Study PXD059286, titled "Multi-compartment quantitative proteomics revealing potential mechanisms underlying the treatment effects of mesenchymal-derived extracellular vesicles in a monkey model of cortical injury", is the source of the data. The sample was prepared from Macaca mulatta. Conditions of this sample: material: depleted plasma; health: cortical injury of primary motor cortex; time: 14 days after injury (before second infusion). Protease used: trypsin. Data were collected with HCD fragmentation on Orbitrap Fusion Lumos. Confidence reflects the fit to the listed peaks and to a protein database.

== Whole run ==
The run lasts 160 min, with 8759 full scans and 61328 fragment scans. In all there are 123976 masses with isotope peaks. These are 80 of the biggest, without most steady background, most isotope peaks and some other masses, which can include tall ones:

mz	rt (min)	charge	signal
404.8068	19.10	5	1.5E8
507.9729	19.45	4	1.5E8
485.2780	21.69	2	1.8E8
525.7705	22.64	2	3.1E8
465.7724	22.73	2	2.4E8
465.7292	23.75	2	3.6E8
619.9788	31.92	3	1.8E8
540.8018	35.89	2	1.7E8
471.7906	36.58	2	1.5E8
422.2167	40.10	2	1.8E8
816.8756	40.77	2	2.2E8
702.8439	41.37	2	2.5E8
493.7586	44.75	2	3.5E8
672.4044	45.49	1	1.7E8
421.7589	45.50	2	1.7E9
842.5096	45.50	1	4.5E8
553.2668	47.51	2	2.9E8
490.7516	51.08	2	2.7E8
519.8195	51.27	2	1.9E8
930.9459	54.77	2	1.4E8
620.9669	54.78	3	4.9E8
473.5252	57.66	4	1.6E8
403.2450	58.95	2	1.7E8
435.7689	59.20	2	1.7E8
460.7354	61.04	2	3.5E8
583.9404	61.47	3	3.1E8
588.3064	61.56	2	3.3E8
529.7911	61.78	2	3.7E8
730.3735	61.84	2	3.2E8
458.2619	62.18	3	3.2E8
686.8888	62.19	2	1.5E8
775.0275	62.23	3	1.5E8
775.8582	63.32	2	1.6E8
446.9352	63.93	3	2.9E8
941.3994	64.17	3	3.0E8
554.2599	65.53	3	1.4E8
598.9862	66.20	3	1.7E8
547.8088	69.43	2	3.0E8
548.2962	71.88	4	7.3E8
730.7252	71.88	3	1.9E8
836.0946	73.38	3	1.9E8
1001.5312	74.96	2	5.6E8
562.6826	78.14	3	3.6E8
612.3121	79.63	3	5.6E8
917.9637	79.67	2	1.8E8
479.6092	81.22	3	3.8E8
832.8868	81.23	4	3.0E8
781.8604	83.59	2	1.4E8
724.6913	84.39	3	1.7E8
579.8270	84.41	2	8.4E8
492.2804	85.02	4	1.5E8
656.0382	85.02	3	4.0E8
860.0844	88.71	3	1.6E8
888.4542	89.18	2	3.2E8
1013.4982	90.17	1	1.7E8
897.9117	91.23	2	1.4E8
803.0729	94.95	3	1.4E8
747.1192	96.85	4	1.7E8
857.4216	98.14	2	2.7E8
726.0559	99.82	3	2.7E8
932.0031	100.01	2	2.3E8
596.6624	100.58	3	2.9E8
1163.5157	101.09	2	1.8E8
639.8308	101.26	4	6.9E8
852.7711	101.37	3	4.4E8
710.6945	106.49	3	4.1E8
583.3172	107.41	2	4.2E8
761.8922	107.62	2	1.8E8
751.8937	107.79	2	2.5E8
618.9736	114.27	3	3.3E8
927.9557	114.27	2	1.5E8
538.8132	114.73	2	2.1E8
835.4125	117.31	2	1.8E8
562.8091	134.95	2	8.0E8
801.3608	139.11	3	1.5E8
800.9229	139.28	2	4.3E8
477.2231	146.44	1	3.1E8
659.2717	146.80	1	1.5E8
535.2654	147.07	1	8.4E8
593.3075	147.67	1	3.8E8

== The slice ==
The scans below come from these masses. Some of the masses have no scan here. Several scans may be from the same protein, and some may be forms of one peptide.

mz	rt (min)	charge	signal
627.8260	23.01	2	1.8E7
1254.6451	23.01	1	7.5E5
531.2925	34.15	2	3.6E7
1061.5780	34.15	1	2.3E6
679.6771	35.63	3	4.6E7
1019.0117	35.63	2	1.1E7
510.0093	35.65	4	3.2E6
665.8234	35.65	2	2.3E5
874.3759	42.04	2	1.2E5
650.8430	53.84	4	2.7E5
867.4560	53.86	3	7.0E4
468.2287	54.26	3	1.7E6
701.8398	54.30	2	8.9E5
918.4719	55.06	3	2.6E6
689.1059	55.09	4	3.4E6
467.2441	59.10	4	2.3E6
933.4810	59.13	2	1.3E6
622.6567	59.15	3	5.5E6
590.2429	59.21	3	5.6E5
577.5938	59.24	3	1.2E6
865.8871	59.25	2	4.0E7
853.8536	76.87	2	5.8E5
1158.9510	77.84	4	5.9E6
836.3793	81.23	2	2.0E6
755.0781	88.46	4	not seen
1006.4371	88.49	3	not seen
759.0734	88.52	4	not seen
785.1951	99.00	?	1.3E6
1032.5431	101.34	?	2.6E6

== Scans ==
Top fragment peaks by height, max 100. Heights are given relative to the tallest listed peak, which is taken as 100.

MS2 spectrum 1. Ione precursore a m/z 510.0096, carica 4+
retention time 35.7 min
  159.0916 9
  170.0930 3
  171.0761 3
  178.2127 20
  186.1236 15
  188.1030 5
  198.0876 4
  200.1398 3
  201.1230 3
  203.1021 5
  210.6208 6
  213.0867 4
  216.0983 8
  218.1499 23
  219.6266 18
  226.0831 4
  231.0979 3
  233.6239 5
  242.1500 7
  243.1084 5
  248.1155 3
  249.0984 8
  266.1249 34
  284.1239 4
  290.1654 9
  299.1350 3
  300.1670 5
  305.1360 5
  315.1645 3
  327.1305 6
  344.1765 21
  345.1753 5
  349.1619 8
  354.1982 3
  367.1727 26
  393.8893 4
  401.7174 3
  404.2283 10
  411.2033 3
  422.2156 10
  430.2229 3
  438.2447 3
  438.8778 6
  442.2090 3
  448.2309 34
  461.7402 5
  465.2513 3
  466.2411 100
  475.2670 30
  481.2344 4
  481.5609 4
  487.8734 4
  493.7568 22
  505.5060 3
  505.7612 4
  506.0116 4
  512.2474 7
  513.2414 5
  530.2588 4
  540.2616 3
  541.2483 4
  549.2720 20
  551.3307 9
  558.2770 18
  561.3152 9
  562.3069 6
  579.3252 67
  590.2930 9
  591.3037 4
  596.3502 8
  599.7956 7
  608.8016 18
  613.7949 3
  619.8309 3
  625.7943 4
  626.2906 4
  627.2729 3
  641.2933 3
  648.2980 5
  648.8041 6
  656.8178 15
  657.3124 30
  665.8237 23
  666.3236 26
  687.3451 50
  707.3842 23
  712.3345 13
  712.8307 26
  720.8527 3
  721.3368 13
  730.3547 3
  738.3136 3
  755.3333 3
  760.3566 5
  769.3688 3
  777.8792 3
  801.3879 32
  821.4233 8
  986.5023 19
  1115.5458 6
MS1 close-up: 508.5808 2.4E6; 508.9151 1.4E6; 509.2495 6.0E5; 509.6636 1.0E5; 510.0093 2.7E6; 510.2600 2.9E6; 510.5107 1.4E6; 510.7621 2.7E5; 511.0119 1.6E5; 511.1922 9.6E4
Suggested sequence: HQTVLQNTEGKNPDAWAK
P(correct): 0.99
Protein: Serotransferrin (TF, A0A5K1UJL3)
Annotation:
- b4, 466.2411
- b5, 579.3252
- y6, 687.3451
- b4-H2O, 448.2309
- b2, 266.1249
- y7, 801.3879
- y4, 475.2670
- y12-NH3(2+), 657.3124
- b3, 367.1727
- y12(2+) 13C, 666.3236
- y2, 218.1499
- y12(2+), 665.8237
- b6, 707.3842
- y9(2+), 493.7568
- y6(2+), 344.1765
- y10-H2O(2+), 549.2720
- y9, 986.5023
- y11(2+), 608.8016
- y10(2+), 558.2770
- y12-H2O(2+), 656.8178
- int(GK), 186.1236
- y13-NH3(2+), 721.3368
- y3, 404.2283
- immonium W, 159.0916
- b5(2+), 290.1654
- y5, 590.2930
- b5-H2O, 561.3152
- a5, 551.3307
- int(NT), 216.0983
- b3-H2O, 349.1619
- b7, 821.4233
- b2-NH3, 249.0984
- int(LQ), 242.1500
- y11-H2O(2+), 599.7956
- int(NPD), 327.1305
- y10, 1115.5458
- int(TE-CO), 203.1021
- int(GKN), 300.1670
- int(NT-CO), 188.1030
- b4(2+), 233.6239
- int(QN), 243.1084
- b8(2+), 461.7402
- precursor-H2O(4+) 13C, 505.7612
- y16(3+), 591.3037
- precursor-H2O(4+) 13C2, 506.0116
- int(NT-H2O), 198.0876
- int(PD), 213.0867
- int(PDA), 284.1239
- y14-NH3(2+), 777.8792
- int(TE), 231.0979
- y2-NH3, 201.1230
- b2-H2O, 248.1155
- int(EGK), 315.1645
- a4, 438.2447
- y13-H2O(2+), 720.8527
- b6(2+), 354.1982
- y2-H2O, 200.1398
- precursor-H2O(4+), 505.5060

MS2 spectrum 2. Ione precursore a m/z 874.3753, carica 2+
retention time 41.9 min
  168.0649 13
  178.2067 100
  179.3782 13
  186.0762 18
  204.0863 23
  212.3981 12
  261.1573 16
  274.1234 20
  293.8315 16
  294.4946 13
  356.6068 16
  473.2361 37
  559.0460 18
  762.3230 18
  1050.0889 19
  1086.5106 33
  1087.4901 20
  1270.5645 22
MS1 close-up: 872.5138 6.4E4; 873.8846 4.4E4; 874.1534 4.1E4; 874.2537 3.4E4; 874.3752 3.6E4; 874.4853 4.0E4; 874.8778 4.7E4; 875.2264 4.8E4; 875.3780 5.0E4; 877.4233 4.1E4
Suggested sequence: LC[Carbamidomethyl]M[Oxidation]GPSPNLC[Carbamidomethyl]EPN[Deamidated]NK
P(correct): 0.85
Protein: Serotransferrin (TF, A0A5K1UJL3)
Annotation:
- y4, 473.2361
- y9, 1086.5106
- y11, 1270.5645
- b2, 274.1234
- y6, 762.3230
- y2, 261.1573

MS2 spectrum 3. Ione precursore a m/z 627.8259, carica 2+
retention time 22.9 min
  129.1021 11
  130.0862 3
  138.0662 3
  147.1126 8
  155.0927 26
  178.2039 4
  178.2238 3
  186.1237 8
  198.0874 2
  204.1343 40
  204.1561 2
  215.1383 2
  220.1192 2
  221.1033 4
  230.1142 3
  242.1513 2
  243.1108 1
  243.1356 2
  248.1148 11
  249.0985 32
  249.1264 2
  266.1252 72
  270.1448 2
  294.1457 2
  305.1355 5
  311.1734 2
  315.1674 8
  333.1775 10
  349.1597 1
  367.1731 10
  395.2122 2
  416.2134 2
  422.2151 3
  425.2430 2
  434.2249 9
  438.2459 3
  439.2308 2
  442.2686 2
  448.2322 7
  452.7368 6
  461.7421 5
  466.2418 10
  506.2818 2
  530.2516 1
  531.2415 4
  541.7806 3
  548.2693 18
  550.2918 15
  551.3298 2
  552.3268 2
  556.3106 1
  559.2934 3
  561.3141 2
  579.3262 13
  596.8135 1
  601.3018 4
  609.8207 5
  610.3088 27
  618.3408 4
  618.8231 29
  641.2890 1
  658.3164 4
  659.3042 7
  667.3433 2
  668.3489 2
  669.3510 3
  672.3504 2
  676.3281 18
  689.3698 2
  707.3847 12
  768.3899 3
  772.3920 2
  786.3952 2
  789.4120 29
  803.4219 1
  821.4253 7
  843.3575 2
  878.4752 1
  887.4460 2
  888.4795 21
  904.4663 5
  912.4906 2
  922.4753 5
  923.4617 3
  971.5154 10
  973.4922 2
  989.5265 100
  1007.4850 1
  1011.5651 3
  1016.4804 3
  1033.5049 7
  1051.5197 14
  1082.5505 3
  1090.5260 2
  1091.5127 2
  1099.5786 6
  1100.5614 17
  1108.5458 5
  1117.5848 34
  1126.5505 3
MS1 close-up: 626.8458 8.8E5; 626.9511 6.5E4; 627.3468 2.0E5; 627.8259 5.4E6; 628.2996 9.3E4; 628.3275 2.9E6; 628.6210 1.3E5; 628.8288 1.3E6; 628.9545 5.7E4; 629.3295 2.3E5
Against scan 1, this peptide measures about 782.37 Da lighter. Recurring here: scan 1's b2, b3, b4, b5, b6, b7 and b8(2+). Moved by the same mass: that scan's y9 to 204.1343 (y2 here), y10 to 333.1775 (y3 here).
Suggested sequence: HQTVLQNTEGK
P(correct): 0.99
Protein: Serotransferrin (TF, A0A5K1UJL3)
Annotation:
- y9, 989.5265
- b2, 266.1252
- y2, 204.1343
- y10, 1117.5848
- b2-NH3, 249.0985
- y7, 789.4120
- precursor-H2O(2+), 618.8231
- y8, 888.4795
- y5, 548.2693
- y6, 676.3281
- y10-NH3, 1100.5614
- y10-H2O(2+), 550.2918
- b9, 1051.5197
- b5, 579.3262
- b6, 707.3847
- y1-H2O, 129.1021
- b2-H2O, 248.1148
- y3, 333.1775
- b3, 367.1731
- b4, 466.2418
- y9-H2O, 971.5154
- y4, 434.2249
- y3-H2O, 315.1674
- y1, 147.1126
- y2-H2O, 186.1237
- y6-NH3, 659.3042
- b4-H2O, 448.2322
- b9-H2O, 1033.5049
- b7, 821.4253
- b8-H2O(2+), 452.7368
- y10-H2O, 1099.5786
- b8, 922.4753
- b8-H2O, 904.4663
- b10, 1108.5458
- b8(2+), 461.7421
- y6-H2O, 658.3164
- y5-NH3, 531.2415
- y1-NH3, 130.0862
- int(QT), 230.1142
- y10(2+), 559.2934
- a4, 438.2459
- int(LQ), 242.1513
- b6-H2O, 689.3698
- int(QTVL), 442.2686
- b10-H2O, 1090.5260
- y7-NH3, 772.3920
- b10-NH3, 1091.5127
- b5-H2O, 561.3141
- y4-H2O, 416.2134
- a5, 551.3298
- y7(2+), 395.2122
- b7-H2O, 803.4219
- int(QN), 243.1108
- b3-H2O, 349.1597

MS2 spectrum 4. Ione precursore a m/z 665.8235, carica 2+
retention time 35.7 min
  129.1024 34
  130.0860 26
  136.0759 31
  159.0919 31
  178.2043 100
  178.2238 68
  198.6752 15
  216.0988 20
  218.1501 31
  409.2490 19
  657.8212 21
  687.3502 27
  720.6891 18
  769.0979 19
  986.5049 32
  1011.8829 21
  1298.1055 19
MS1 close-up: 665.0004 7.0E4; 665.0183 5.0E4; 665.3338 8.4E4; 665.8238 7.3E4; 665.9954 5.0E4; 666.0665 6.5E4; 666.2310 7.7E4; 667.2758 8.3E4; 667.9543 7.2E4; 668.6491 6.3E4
Compared with scan 1, this peptide measures about 706.38 Da lighter. The two peak together, so the shorter may have broken off the longer in the ion source. The peaks in common include that scan's y2, y6 and y9.
Suggested sequence: NTEGKNPDAWAK
P(correct): 0.90
Protein: Serotransferrin (TF, A0A5K1UJL3)
Annotation:
- y1-H2O, 129.1024
- y9, 986.5049
- immonium W, 159.0919
- y2, 218.1501
- y6, 687.3502
- y1-NH3, 130.0860
- b2, 216.0988

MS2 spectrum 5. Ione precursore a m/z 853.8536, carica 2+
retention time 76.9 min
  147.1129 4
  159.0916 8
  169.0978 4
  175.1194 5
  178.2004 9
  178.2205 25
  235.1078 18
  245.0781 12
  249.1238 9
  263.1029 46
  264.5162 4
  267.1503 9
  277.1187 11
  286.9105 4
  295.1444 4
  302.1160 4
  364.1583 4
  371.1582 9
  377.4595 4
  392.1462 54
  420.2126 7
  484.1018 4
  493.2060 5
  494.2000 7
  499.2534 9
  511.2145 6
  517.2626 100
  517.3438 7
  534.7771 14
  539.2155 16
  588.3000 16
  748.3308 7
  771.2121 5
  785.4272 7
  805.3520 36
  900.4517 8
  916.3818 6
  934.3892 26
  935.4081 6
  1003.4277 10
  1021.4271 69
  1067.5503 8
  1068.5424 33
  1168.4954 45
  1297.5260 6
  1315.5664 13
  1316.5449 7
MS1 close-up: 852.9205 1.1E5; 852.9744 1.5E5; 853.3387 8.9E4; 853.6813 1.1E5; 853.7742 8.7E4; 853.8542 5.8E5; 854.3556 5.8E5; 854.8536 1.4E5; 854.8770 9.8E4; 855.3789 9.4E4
Suggested sequence: FDEFFSEGC[Carbamidomethyl]APGSEK
P(correct): 0.99
Protein: Serotransferrin (TF, A0A5K1UJL3)
Annotation:
- y5, 517.2626
- y10, 1021.4271
- b3, 392.1462
- b2, 263.1029
- y11, 1168.4954
- y8, 805.3520
- y9, 934.3892
- a2, 235.1078
- y6, 588.3000
- b4, 539.2155
- y12, 1315.5664
- int(DE), 245.0781
- int(EF), 277.1187
- int(FF-CO), 267.1503
- y5-H2O, 499.2534
- int(EF-CO), 249.1238
- int(PGSE), 371.1582
- y4, 420.2126
- y7, 748.3308
- y10(2+), 511.2145
- y9-H2O, 916.3818
- y1, 147.1129
- int(FF), 295.1444
- int(AP), 169.0978

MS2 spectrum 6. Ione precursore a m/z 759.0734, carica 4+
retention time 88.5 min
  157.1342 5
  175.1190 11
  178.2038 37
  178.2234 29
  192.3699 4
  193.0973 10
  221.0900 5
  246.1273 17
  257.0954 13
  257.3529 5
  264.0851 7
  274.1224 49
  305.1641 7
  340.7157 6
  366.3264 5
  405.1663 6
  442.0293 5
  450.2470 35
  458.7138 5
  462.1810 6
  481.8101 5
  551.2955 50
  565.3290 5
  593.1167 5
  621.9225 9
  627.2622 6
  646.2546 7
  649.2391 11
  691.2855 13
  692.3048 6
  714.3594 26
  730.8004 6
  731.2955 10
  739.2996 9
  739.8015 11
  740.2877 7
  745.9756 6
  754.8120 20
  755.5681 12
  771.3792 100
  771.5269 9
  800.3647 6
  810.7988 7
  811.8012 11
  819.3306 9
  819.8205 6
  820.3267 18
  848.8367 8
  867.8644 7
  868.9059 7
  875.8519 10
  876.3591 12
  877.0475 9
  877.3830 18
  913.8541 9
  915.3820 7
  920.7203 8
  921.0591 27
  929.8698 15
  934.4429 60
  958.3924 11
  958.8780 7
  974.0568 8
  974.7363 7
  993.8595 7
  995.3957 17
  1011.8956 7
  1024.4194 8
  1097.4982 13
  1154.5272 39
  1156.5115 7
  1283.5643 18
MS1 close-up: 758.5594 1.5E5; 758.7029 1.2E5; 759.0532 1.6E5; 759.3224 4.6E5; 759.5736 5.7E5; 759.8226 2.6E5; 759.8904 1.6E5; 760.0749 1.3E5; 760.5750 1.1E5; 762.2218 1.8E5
Suggested sequence: LC[Carbamidomethyl]MGPSPNLC[Carbamidomethyl]EPNNKEGYYGYTGAFR with a potassium ion in place of a proton (+37.956 Da); the site is not settled
P(correct): 0.90
Protein: Serotransferrin (TF, A0A5K1UJL3)
Annotation:
- y7, 771.3792
- y8, 934.4429
- y5, 551.2955
- b2, 274.1224
- y10, 1154.5272
- y4, 450.2470
- y6, 714.3594
- precursor-NH3(4+), 754.8120
- y23(3+) 13C, 877.3830
- y11, 1283.5643
- a2, 246.1273
- y9, 1097.4982
- b15(2+) 13C, 876.3591
- y1, 175.1190
- b15(2+), 875.8519
- y23(3+), 877.0475
- y24(3+), 920.7203
- y25(3+), 974.0568
- y15(2+), 868.9059
- y2-NH3, 305.1641
- b4, 462.1810
- y25(4+), 730.8004
- b3, 405.1663
- y8-H2O(2+), 458.7138

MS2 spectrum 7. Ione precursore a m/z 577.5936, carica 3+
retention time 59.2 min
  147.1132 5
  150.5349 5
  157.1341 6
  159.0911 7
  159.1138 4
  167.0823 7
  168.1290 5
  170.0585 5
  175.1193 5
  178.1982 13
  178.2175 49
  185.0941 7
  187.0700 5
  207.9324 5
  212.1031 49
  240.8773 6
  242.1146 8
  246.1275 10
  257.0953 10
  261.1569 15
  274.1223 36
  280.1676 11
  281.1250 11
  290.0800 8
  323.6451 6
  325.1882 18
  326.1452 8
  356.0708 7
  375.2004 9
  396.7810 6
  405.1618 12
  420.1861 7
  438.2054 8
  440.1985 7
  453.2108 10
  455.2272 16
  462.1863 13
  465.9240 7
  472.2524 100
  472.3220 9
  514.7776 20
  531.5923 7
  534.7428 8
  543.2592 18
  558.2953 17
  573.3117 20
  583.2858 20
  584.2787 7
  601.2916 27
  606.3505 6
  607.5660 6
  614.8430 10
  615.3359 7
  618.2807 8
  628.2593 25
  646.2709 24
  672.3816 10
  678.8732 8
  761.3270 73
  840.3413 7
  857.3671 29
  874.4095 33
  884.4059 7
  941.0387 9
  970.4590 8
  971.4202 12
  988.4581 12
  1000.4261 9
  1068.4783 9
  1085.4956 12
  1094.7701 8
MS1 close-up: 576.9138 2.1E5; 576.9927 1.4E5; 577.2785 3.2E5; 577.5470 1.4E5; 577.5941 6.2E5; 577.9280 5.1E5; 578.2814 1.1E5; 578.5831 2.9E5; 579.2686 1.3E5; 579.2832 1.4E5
Relative to scan 6, the neutral mass is about 1302.51 Da lighter. Recurring here: that scan's b2, b3 and b4.
Suggested sequence: LC[Carbamidomethyl]MGPSPNLC[Carbamidomethyl]EPNNK
P(correct): 0.99
Protein: Serotransferrin (TF, A0A5K1UJL3)
Annotation:
- y4, 472.2524
- y6, 761.3270
- int(PN), 212.1031
- b2, 274.1223
- y7, 874.4095
- b8, 857.3671
- y5, 601.2916
- b6-H2O, 628.2593
- b6, 646.2709
- y5-H2O, 583.2858
- int(PNL), 325.1882
- y9(2+), 543.2592
- y4-NH3, 455.2272
- y2, 261.1569
- b4, 462.1863
- y8, 988.4581
- y8-NH3, 971.4202
- b3, 405.1618
- y9, 1085.4956
- a2, 246.1275
- y9-NH3, 1068.4783
- y3, 375.2004
- b9, 970.4590
- int(C[Carbamidomethyl]E), 290.0800
- int(PNN), 326.1452
- y9-NH3(2+), 534.7428
- int(GPS), 242.1146
- int(PS), 185.0941
- b8-NH3, 840.3413
- int(PS-H2O), 167.0823
- y1, 147.1132

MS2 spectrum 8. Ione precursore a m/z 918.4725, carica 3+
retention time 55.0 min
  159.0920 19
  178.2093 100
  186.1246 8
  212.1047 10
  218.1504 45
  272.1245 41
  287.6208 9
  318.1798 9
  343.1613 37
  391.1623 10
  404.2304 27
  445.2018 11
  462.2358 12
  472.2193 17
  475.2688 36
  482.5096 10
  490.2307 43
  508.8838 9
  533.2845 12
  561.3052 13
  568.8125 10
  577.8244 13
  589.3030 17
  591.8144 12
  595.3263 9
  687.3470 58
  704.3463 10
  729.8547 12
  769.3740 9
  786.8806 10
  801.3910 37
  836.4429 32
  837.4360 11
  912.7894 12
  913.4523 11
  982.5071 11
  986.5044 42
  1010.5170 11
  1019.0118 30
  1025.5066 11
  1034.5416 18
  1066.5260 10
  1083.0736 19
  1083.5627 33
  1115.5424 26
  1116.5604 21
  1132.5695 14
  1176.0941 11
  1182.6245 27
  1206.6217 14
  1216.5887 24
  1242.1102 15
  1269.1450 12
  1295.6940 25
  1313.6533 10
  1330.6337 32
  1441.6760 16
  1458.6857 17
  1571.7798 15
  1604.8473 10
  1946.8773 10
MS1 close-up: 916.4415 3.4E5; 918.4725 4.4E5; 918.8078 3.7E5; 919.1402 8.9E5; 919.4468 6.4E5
Relative to scan 1, the neutral mass is about 716.39 Da heavier. Shared peaks include that scan's y2, y3, y4, y6, y7, y9 and y10. Shifted by that mass, divided by the ion's charge: scan 1's b2 to 982.5071 (b9 here), b3 to 1083.5627 (b10 here), b4 to 1182.6245 (b11 here), b4(2+) to 591.8144 (b11(2+) here), b5 to 1295.6940 (b12 here).
Suggested sequence: GDVAFVKHQTVLQNTEGKNPDAWAK
P(correct): 0.99
Protein: Serotransferrin (TF, A0A5K1UJL3)
Annotation:
- y6, 687.3470
- y2, 218.1504
- b5, 490.2307
- y9, 986.5044
- b3, 272.1245
- y7, 801.3910
- b4, 343.1613
- y4, 475.2688
- b10, 1083.5627
- y12, 1330.6337
- b8-H2O, 836.4429
- y18(2+), 1019.0118
- y3, 404.2304
- b11, 1182.6245
- y10, 1115.5424
- b12, 1295.6940
- y11, 1216.5887
- y19(2+), 1083.0736
- immonium W, 159.0920
- y13, 1458.6857
- b6, 589.3030
- b5-H2O, 472.2193
- y13-NH3, 1441.6760
- y14, 1571.7798
- a6, 561.3052
- b11(2+), 591.8144
- b10-H2O(2+), 533.2845
- a5, 462.2358
- precursor-NH3(3+), 912.7894
- y13(2+), 729.8547
- b19-NH3(2+), 1025.5066
- b9, 982.5071
- b8-NH3, 837.4360
- b10-NH3, 1066.5260
- int(NP), 212.1047
- int(VAF), 318.1798
- int(GK), 186.1246

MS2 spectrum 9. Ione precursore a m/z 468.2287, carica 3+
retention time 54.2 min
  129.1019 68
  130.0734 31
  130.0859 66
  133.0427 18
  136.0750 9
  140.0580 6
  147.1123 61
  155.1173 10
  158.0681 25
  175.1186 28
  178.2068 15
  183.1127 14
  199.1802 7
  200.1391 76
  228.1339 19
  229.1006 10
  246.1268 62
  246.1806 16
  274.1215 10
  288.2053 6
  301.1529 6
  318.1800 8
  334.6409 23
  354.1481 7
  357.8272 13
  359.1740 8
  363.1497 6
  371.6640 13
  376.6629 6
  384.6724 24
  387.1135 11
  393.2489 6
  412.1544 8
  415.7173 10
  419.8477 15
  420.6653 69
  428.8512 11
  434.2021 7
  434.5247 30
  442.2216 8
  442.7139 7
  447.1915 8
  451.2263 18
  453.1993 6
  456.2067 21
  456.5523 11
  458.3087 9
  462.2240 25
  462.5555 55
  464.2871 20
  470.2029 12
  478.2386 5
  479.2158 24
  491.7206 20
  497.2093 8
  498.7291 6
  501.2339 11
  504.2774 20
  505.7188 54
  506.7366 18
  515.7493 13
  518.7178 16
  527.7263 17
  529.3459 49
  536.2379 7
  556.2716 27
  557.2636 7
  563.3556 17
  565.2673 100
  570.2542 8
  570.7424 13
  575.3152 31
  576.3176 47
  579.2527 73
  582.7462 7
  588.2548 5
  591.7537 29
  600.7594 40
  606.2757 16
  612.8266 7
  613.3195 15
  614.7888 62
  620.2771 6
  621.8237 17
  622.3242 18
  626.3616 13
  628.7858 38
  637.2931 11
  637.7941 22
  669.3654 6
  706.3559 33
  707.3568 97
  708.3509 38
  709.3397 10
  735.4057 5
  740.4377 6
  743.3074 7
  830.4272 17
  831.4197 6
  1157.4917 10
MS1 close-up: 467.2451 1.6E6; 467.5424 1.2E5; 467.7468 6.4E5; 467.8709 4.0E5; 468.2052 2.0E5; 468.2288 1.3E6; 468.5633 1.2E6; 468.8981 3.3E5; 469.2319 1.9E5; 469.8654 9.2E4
Suggested sequence: C[Carbamidomethyl]LVEKGDVAFVK plus a calcium ion in place of two protons (+37.947 Da), site not determined
P(correct): 0.90
Protein: Serotransferrin (TF, A0A5K1UJL3)
Annotation:
- b10(2+), 579.2527
- b7(2+), 420.6653
- y1-H2O, 129.1019
- y1-NH3, 130.0859
- a2, 246.1268
- y1, 147.1123
- precursor-NH3(3+), 462.5555
- b9(2+), 505.7188
- b11(2+), 628.7858
- y10-H2O(2+), 556.2716
- precursor-H2O(3+), 462.2240
- b5(2+), 334.6409
- y4, 464.2871
- a1, 133.0427
- y9-H2O(2+), 506.7366
- y11(2+) 13C, 622.3242
- y5, 563.3556
- y11(2+), 621.8237
- y2, 246.1806
- y9(2+), 515.7493
- b10-NH3(2+), 570.7424
- b8(2+), 470.2029
- b2, 274.1215
- b10, 1157.4917
- b7-NH3(2+), 412.1544
- int(VAF), 318.1800
- b9-NH3(2+), 497.2093
- b6-H2O(2+), 354.1481
- y3, 393.2489
- b6(2+), 363.1497
- b11-NH3(2+), 620.2771
- int(KGD), 301.1529
- y7, 735.4057

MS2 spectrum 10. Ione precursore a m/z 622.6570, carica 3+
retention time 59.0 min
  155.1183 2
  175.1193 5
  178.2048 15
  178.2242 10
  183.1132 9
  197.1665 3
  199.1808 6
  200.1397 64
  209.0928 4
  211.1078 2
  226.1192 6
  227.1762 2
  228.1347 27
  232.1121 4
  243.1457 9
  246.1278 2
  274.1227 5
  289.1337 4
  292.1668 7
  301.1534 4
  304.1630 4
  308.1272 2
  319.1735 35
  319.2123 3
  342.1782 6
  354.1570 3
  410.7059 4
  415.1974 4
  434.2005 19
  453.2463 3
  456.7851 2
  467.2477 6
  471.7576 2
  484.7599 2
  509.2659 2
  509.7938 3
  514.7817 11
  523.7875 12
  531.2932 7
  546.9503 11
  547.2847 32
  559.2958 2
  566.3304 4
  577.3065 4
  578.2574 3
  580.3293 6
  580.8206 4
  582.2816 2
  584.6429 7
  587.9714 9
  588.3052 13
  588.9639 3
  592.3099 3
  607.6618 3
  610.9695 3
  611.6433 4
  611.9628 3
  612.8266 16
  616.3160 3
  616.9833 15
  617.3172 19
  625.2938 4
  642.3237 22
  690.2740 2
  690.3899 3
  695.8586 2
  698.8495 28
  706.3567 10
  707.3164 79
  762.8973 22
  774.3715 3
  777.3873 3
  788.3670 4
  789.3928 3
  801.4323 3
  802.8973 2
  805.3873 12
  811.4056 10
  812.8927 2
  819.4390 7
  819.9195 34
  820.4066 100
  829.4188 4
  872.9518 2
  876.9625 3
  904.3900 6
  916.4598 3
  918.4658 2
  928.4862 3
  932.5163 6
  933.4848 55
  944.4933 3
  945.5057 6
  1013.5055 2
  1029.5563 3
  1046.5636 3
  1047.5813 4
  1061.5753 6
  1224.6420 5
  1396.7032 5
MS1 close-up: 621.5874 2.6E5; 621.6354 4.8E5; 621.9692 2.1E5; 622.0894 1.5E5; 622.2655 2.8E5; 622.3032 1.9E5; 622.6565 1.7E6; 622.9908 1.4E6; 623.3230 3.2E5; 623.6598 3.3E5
Suggested sequence: NLNKGDYKLLC[Carbamidomethyl]LDGSR
P(correct): 0.99
Protein: Serotransferrin (TF, A0A5K1UJL3)
Annotation:
- y7, 820.4066
- y6, 707.3164
- a2, 200.1397
- b8, 933.4848
- y3, 319.1735
- y14(2+), 819.9195
- y5, 547.2847
- y12(2+), 698.8495
- b2, 228.1347
- y13(2+), 762.8973
- b6, 642.3237
- precursor-NH3(3+) 13C, 617.3172
- y4, 434.2005
- y10(2+), 612.8266
- precursor-NH3(3+), 616.9833
- b7, 805.3873
- b9(2+), 523.7875
- y14(3+), 546.9503
- b9-H2O(2+), 514.7817
- y14-NH3(2+), 811.4056
- int(NK), 243.1457
- int(YK), 292.1668
- y15(3+), 584.6429
- y9(2+), 531.2932
- b3, 342.1782
- int(LL-CO), 199.1808
- b8(2+), 467.2477
- b10(2+), 580.3293
- y9, 1061.5753
- int(LC[Carbamidomethyl]), 274.1227
- y1, 175.1193
- y12, 1396.7032
- y10, 1224.6420
- int(NKGD), 415.1974
- b7-NH3, 788.3670
- b6-NH3, 625.2938
- y7(2+), 410.7059
- int(KGD), 301.1534
- y4-NH3(2+), 209.0928
- b8-NH3, 916.4598
- b9, 1046.5636
- a7, 777.3873
- b4-NH3, 453.2463
- int(LL), 227.1762
- int(LC[Carbamidomethyl]-CO), 246.1278
- b2-NH3, 211.1078

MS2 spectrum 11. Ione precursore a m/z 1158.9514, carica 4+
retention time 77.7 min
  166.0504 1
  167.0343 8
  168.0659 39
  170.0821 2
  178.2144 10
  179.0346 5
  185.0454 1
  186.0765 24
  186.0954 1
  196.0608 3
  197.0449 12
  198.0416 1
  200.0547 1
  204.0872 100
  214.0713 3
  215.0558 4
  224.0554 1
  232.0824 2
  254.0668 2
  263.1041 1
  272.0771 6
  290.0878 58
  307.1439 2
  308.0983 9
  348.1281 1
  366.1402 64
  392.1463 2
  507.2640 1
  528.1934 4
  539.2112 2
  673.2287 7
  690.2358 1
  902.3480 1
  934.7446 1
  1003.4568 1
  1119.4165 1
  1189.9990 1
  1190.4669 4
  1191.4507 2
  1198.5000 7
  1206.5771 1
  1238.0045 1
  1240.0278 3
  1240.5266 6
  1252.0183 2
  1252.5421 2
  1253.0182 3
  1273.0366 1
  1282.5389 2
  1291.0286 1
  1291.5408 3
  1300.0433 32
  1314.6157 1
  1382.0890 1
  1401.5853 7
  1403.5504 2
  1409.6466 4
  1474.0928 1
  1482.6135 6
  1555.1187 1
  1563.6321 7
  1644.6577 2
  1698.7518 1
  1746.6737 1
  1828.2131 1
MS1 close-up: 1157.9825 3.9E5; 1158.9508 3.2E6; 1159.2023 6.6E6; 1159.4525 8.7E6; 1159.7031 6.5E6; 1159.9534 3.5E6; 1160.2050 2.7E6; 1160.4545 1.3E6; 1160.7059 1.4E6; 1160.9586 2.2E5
Suggested sequence: FDEFFSEGC[Carbamidomethyl]APGSEKN[Glycan:HexNAc4Hex5NeuGc2]SSLC[Carbamidomethyl]K
P(correct): 0.90
Protein: Serotransferrin (TF, A0A5K1UJL3)
Annotation:
- ox HexNAc, 204.0872
- ox HexHexNAc, 366.1402
- ox NeuGc-H2O, 290.0878
- ox HexNAc-2H2O, 168.0659
- Y1(2+), 1300.0433
- ox HexNAc-H2O, 186.0765
- ox NeuGc, 308.0983
- Y4(2+), 1563.6321
- Y2(2+), 1401.5853
- Y0(2+), 1198.5000
- Y3(2+), 1482.6135
- ox Hex2HexNAc, 528.1934
- b10, 1190.4669
- y2, 307.1439
- b3, 392.1463
- Y5(2+), 1644.6577
- b4, 539.2112
- b2, 263.1041
- y11, 1206.5771
- y4, 507.2640
- b7, 902.3480
- Y2(3+), 934.7446
- b9, 1119.4165

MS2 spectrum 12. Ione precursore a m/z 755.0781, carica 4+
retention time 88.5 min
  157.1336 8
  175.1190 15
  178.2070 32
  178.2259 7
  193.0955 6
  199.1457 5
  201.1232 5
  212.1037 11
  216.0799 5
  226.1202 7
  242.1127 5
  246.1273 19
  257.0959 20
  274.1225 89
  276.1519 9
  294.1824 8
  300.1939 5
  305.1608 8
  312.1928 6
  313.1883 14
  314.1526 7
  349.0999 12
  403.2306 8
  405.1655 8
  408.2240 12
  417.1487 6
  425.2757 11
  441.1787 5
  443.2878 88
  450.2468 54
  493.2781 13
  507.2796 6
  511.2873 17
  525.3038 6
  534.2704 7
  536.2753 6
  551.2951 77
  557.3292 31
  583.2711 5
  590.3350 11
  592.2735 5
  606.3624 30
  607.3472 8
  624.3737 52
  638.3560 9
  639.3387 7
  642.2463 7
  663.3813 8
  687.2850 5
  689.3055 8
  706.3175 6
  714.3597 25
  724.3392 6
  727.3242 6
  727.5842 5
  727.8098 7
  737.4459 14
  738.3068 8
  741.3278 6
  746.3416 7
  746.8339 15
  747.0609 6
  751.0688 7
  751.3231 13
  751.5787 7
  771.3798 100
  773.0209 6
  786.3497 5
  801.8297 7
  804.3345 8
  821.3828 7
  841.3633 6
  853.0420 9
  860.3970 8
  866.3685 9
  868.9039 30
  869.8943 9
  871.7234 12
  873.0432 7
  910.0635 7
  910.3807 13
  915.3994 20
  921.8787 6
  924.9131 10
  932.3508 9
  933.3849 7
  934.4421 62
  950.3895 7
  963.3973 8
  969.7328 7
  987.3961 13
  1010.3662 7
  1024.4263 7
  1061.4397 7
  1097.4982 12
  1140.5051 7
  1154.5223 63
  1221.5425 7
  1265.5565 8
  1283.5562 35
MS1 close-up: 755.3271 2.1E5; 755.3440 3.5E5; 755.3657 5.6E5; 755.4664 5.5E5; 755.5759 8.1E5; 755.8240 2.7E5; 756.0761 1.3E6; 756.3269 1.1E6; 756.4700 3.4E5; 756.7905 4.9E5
Relative to scan 6, the neutral mass is about 15.98 Da lighter. Recurring here: scan 6's y5, y6, y7, y8, y9, y10, y11 and y15(2+). Moved by the same mass, divided by the ion's charge: that scan's y23(3+) to 871.7234, y24(3+) to 915.3994.
Suggested sequence: LC[Carbamidomethyl]MGPSPNLC[Carbamidomethyl]EPNNKEGYYGYTGAFR with a sodium ion in place of a proton (+21.982 Da); the site is not settled
P(correct): 0.90
Protein: Serotransferrin (TF, A0A5K1UJL3)
Annotation:
- y7, 771.3798
- b2, 274.1225
- y5, 551.2951
- y10, 1154.5223
- y8, 934.4421
- y4, 450.2468
- y11, 1283.5562
- y15(2+), 868.9039
- y6, 714.3597
- y24(3+), 915.3994
- a2, 246.1273
- y1, 175.1190
- y23(3+), 871.7234
- y9, 1097.4982
- int(C[Carbamidomethyl]MG), 349.0999
- int(PN), 212.1037
- y5(2+), 276.1519
- y15-NH3(2+), 860.3970
- y11-H2O, 1265.5565
- y2-NH3, 305.1608
- b3, 405.1655
- y21-NH3(2+), 1221.5425
- y5-NH3, 534.2704
- y17(2+), 1024.4263
- int(GYYG), 441.1787
- int(GPS), 242.1127

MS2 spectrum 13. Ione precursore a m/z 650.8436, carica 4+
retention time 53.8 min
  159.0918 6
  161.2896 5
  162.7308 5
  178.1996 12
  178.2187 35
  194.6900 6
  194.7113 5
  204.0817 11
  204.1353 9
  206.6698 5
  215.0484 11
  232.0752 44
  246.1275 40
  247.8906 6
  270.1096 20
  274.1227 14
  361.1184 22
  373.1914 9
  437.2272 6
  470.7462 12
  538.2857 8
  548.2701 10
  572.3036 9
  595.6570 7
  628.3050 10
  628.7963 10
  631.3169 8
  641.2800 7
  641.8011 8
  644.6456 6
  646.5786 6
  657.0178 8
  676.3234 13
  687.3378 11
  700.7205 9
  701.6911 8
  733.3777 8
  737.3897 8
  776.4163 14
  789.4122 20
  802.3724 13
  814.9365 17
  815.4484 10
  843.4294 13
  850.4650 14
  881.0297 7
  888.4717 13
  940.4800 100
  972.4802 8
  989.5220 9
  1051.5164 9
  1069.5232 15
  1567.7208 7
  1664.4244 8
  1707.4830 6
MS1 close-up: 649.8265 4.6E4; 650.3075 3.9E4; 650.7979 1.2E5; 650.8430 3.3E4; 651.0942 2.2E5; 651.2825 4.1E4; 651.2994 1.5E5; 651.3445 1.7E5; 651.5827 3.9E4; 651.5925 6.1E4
Compared with scan 3, this peptide measures about 1345.71 Da heavier. The peaks in common include that scan's y2, y5, y6, y7, y8 and y9.
Suggested sequence: C[Carbamidomethyl]LVEKGDVAFVKHQTVLQNTEGK
P(correct): 0.99
Protein: Serotransferrin (TF, A0A5K1UJL3)
Annotation:
- a2, 246.1275
- y7, 789.4122
- y14(2+), 814.9365
- y21(3+), 776.4163
- y15(2+), 850.4650
- b2, 274.1227
- b7, 802.3724
- y8, 888.4717
- y6, 676.3234
- b6, 687.3378
- y5, 548.2701
- y2, 204.1353
- y9, 989.5220
- b3, 373.1914
- b9, 972.4802
- b13-H2O(2+), 733.3777
- precursor-NH3(4+), 646.5786
Probably co-isolated: AC[Carbamidomethyl]EPGVDYVYK (2+), giving b2 232.0752, b3 361.1184, y4 572.3036, y7 843.4294, y8 940.4800, y9 1069.5232

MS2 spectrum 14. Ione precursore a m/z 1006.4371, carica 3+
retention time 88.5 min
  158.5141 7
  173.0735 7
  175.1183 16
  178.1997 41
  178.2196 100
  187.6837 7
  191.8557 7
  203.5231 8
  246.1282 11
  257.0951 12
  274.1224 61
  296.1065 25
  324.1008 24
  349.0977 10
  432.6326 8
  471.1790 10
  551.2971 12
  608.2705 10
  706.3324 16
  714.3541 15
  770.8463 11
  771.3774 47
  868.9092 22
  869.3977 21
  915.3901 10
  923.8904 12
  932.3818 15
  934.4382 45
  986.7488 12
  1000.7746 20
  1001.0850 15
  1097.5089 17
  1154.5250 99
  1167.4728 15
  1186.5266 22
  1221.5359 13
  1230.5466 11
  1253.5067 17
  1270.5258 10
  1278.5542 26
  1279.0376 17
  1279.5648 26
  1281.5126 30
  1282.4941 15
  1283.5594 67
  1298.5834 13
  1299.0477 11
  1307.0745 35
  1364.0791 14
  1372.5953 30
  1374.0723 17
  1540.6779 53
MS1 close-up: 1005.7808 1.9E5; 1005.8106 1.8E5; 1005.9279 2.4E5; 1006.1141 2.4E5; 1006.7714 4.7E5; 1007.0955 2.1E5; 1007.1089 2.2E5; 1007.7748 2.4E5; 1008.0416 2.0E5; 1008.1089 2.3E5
The same neutral mass as scan 12, in a different charge state and at about the same time. Shared peaks include scan 12's y5, y6, y7, y8, y9, y10, y11 and y15(2+).
Suggested sequence: LC[Carbamidomethyl]MGPSPNLC[Carbamidomethyl]EPNNKEGYYGYTGAFR with a sodium ion in place of a proton (+21.982 Da) (unlocalised)
P(correct): 0.90
Protein: Serotransferrin (TF, A0A5K1UJL3)
Annotation:
- y10, 1154.5250
- y11, 1283.5594
- b2, 274.1224
- y7, 771.3774
- y8, 934.4382
- y23(2+), 1307.0745
- b11, 1281.5126
- y24(2+), 1372.5953
- y22(2+), 1278.5542
- y20(2+), 1186.5266
- y15(2+), 868.9092
- precursor-NH3(3+), 1000.7746
- a11, 1253.5067
- y9, 1097.5089
- y12(2+), 706.3324
- y1, 175.1183
- b16(2+), 932.3818
- y6, 714.3541
- y24-NH3(2+), 1364.0791
- y21-NH3(2+), 1221.5359
- y23-NH3(2+), 1298.5834
- y5, 551.2971
- b16-NH3(2+), 923.8904
- a2, 246.1282
- int(C[Carbamidomethyl]MG), 349.0977

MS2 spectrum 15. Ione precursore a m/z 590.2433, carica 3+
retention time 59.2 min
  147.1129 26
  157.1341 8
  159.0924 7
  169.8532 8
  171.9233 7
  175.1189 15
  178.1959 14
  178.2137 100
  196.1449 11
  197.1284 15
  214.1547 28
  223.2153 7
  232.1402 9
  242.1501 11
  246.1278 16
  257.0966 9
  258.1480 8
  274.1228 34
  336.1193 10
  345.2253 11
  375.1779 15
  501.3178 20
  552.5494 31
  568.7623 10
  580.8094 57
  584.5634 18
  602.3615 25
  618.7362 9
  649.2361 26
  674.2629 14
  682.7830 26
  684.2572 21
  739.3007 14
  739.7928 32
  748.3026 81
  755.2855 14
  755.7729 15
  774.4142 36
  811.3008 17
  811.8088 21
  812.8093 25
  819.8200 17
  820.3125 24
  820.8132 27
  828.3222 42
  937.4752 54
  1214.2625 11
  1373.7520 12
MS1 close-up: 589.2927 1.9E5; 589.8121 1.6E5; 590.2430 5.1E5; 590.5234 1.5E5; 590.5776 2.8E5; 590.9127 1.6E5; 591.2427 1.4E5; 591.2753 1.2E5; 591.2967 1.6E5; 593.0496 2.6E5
Suggested sequence: LC[Carbamidomethyl]MGPSPNLC[Carbamidomethyl]EPNNK plus a calcium ion in place of two protons (+37.947 Da), site not determined
P(correct): 0.35
Protein: Serotransferrin (TF, A0A5K1UJL3), if the peptide is right
Annotation:
- y13(2+), 748.3026
- y14(2+), 828.3222
- b2, 274.1228
- y13-NH3(2+), 739.7928
- y14(3+), 552.5494
- y12(2+), 682.7830
- y1, 147.1129
- precursor-NH3(3+), 584.5634
- a2, 246.1278
- y13-H2O(2+), 739.3007

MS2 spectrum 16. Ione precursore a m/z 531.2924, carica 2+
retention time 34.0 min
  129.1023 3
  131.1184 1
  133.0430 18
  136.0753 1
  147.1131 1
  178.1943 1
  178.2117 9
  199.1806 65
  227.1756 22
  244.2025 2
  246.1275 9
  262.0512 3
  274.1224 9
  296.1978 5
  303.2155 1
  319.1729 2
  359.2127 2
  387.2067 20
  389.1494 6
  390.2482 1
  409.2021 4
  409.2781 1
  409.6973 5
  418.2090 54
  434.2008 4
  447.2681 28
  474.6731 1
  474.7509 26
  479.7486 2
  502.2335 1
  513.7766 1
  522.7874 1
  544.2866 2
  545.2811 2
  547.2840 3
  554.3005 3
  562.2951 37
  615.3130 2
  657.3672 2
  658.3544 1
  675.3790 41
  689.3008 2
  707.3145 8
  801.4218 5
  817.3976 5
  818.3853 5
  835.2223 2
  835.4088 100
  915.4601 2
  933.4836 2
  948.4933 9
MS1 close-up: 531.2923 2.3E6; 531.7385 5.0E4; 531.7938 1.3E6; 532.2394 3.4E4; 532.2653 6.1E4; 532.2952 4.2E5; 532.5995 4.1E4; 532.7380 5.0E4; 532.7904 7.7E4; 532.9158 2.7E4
Suggested sequence: LLC[Carbamidomethyl]LDGSRK
P(correct): 0.99
Protein: Serotransferrin (TF, A0A5K1UJL3)
Annotation:
- y7, 835.4088
- a2, 199.1806
- y7(2+), 418.2090
- y6, 675.3790
- y5, 562.2951
- y4, 447.2681
- y8(2+), 474.7509
- b2, 227.1756
- b3, 387.2067
- immonium C(cam), 133.0430
- int(LC[Carbamidomethyl]-CO), 246.1275
- y8, 948.4933
- int(LC[Carbamidomethyl]), 274.1224
- int(C[Carbamidomethyl]LD), 389.1494
- y7-NH3(2+), 409.6973
- y7-H2O, 817.3976
- y7-NH3, 818.3853
- y7-H2O(2+), 409.2021
- y1-H2O, 129.1023
- a3, 359.2127
- b5, 615.3130
- y6-H2O, 657.3672
- y5-H2O, 544.2866
- y1, 147.1131
- int(LC[Carbamidomethyl]LD), 502.2335
- y3, 390.2482
- y6-NH3, 658.3544
- y2, 303.2155

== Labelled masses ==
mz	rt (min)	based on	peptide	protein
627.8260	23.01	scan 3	HQTVLQNTEGK	Serotransferrin (A0A5K1UJL3)
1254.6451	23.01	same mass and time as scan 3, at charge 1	HQTVLQNTEGK	Serotransferrin (A0A5K1UJL3)
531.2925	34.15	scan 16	LLC[Carbamidomethyl]LDGSRK	Serotransferrin (A0A5K1UJL3)
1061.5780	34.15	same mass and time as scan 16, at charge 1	LLC[Carbamidomethyl]LDGSRK	Serotransferrin (A0A5K1UJL3)
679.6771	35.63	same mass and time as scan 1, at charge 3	HQTVLQNTEGKNPDAWAK	Serotransferrin (A0A5K1UJL3)
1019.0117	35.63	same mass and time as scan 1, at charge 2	HQTVLQNTEGKNPDAWAK	Serotransferrin (A0A5K1UJL3)
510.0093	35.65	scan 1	HQTVLQNTEGKNPDAWAK	Serotransferrin (A0A5K1UJL3)
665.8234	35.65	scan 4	NTEGKNPDAWAK	Serotransferrin (A0A5K1UJL3)
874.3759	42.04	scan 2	LC[Carbamidomethyl]M[Oxidation]GPSPNLC[Carbamidomethyl]EPN[Deamidated]NK	Serotransferrin (A0A5K1UJL3)
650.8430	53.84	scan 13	C[Carbamidomethyl]LVEKGDVAFVKHQTVLQNTEGK	Serotransferrin (A0A5K1UJL3)
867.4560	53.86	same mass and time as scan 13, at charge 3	C[Carbamidomethyl]LVEKGDVAFVKHQTVLQNTEGK	Serotransferrin (A0A5K1UJL3)
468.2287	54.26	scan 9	C[Carbamidomethyl]LVEKGDVAFVK, carrying a calcium ion in place of two protons (+37.947 Da) at an undetermined site	Serotransferrin (A0A5K1UJL3)
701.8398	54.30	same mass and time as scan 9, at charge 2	C[Carbamidomethyl]LVEKGDVAFVK with a calcium ion in place of two protons (+37.947 Da); the site is not settled	Serotransferrin (A0A5K1UJL3)
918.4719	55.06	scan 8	GDVAFVKHQTVLQNTEGKNPDAWAK	Serotransferrin (A0A5K1UJL3)
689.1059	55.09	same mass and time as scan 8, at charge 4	GDVAFVKHQTVLQNTEGKNPDAWAK	Serotransferrin (A0A5K1UJL3)
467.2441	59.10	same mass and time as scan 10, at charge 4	NLNKGDYKLLC[Carbamidomethyl]LDGSR	Serotransferrin (A0A5K1UJL3)
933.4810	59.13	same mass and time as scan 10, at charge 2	NLNKGDYKLLC[Carbamidomethyl]LDGSR	Serotransferrin (A0A5K1UJL3)
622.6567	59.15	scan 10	NLNKGDYKLLC[Carbamidomethyl]LDGSR	Serotransferrin (A0A5K1UJL3)
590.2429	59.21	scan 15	LC[Carbamidomethyl]MGPSPNLC[Carbamidomethyl]EPNNK with a calcium ion in place of two protons (+37.947 Da); the site is not settled (only a guess)	Serotransferrin (A0A5K1UJL3), if the peptide is right
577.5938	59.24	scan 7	LC[Carbamidomethyl]MGPSPNLC[Carbamidomethyl]EPNNK	Serotransferrin (A0A5K1UJL3)
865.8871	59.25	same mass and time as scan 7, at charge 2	LC[Carbamidomethyl]MGPSPNLC[Carbamidomethyl]EPNNK	Serotransferrin (A0A5K1UJL3)
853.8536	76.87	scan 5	FDEFFSEGC[Carbamidomethyl]APGSEK	Serotransferrin (A0A5K1UJL3)
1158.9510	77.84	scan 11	FDEFFSEGC[Carbamidomethyl]APGSEKN[Glycan:HexNAc4Hex5NeuGc2]SSLC[Carbamidomethyl]K	Serotransferrin (A0A5K1UJL3)
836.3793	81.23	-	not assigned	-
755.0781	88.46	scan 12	LC[Carbamidomethyl]MGPSPNLC[Carbamidomethyl]EPNNKEGYYGYTGAFR + a sodium ion in place of a proton (+21.982 Da) (site open)	Serotransferrin (A0A5K1UJL3)
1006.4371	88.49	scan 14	LC[Carbamidomethyl]MGPSPNLC[Carbamidomethyl]EPNNKEGYYGYTGAFR plus a sodium ion in place of a proton (+21.982 Da), site not determined	Serotransferrin (A0A5K1UJL3)
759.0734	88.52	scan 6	LC[Carbamidomethyl]MGPSPNLC[Carbamidomethyl]EPNNKEGYYGYTGAFR, carrying a potassium ion in place of a proton (+37.956 Da) at an undetermined site	Serotransferrin (A0A5K1UJL3)
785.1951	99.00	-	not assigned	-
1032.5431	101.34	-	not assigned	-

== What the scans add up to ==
- Scans 1, 2, 3, 4, 5, 6, 7, 8, 9, 10, 11, 12, 13, 14 and 16: 12 peptides of Serotransferrin (TF, A0A5K1UJL3). These scans cover residues 495-588 of its 698 residues. Scan 15 may belong here too.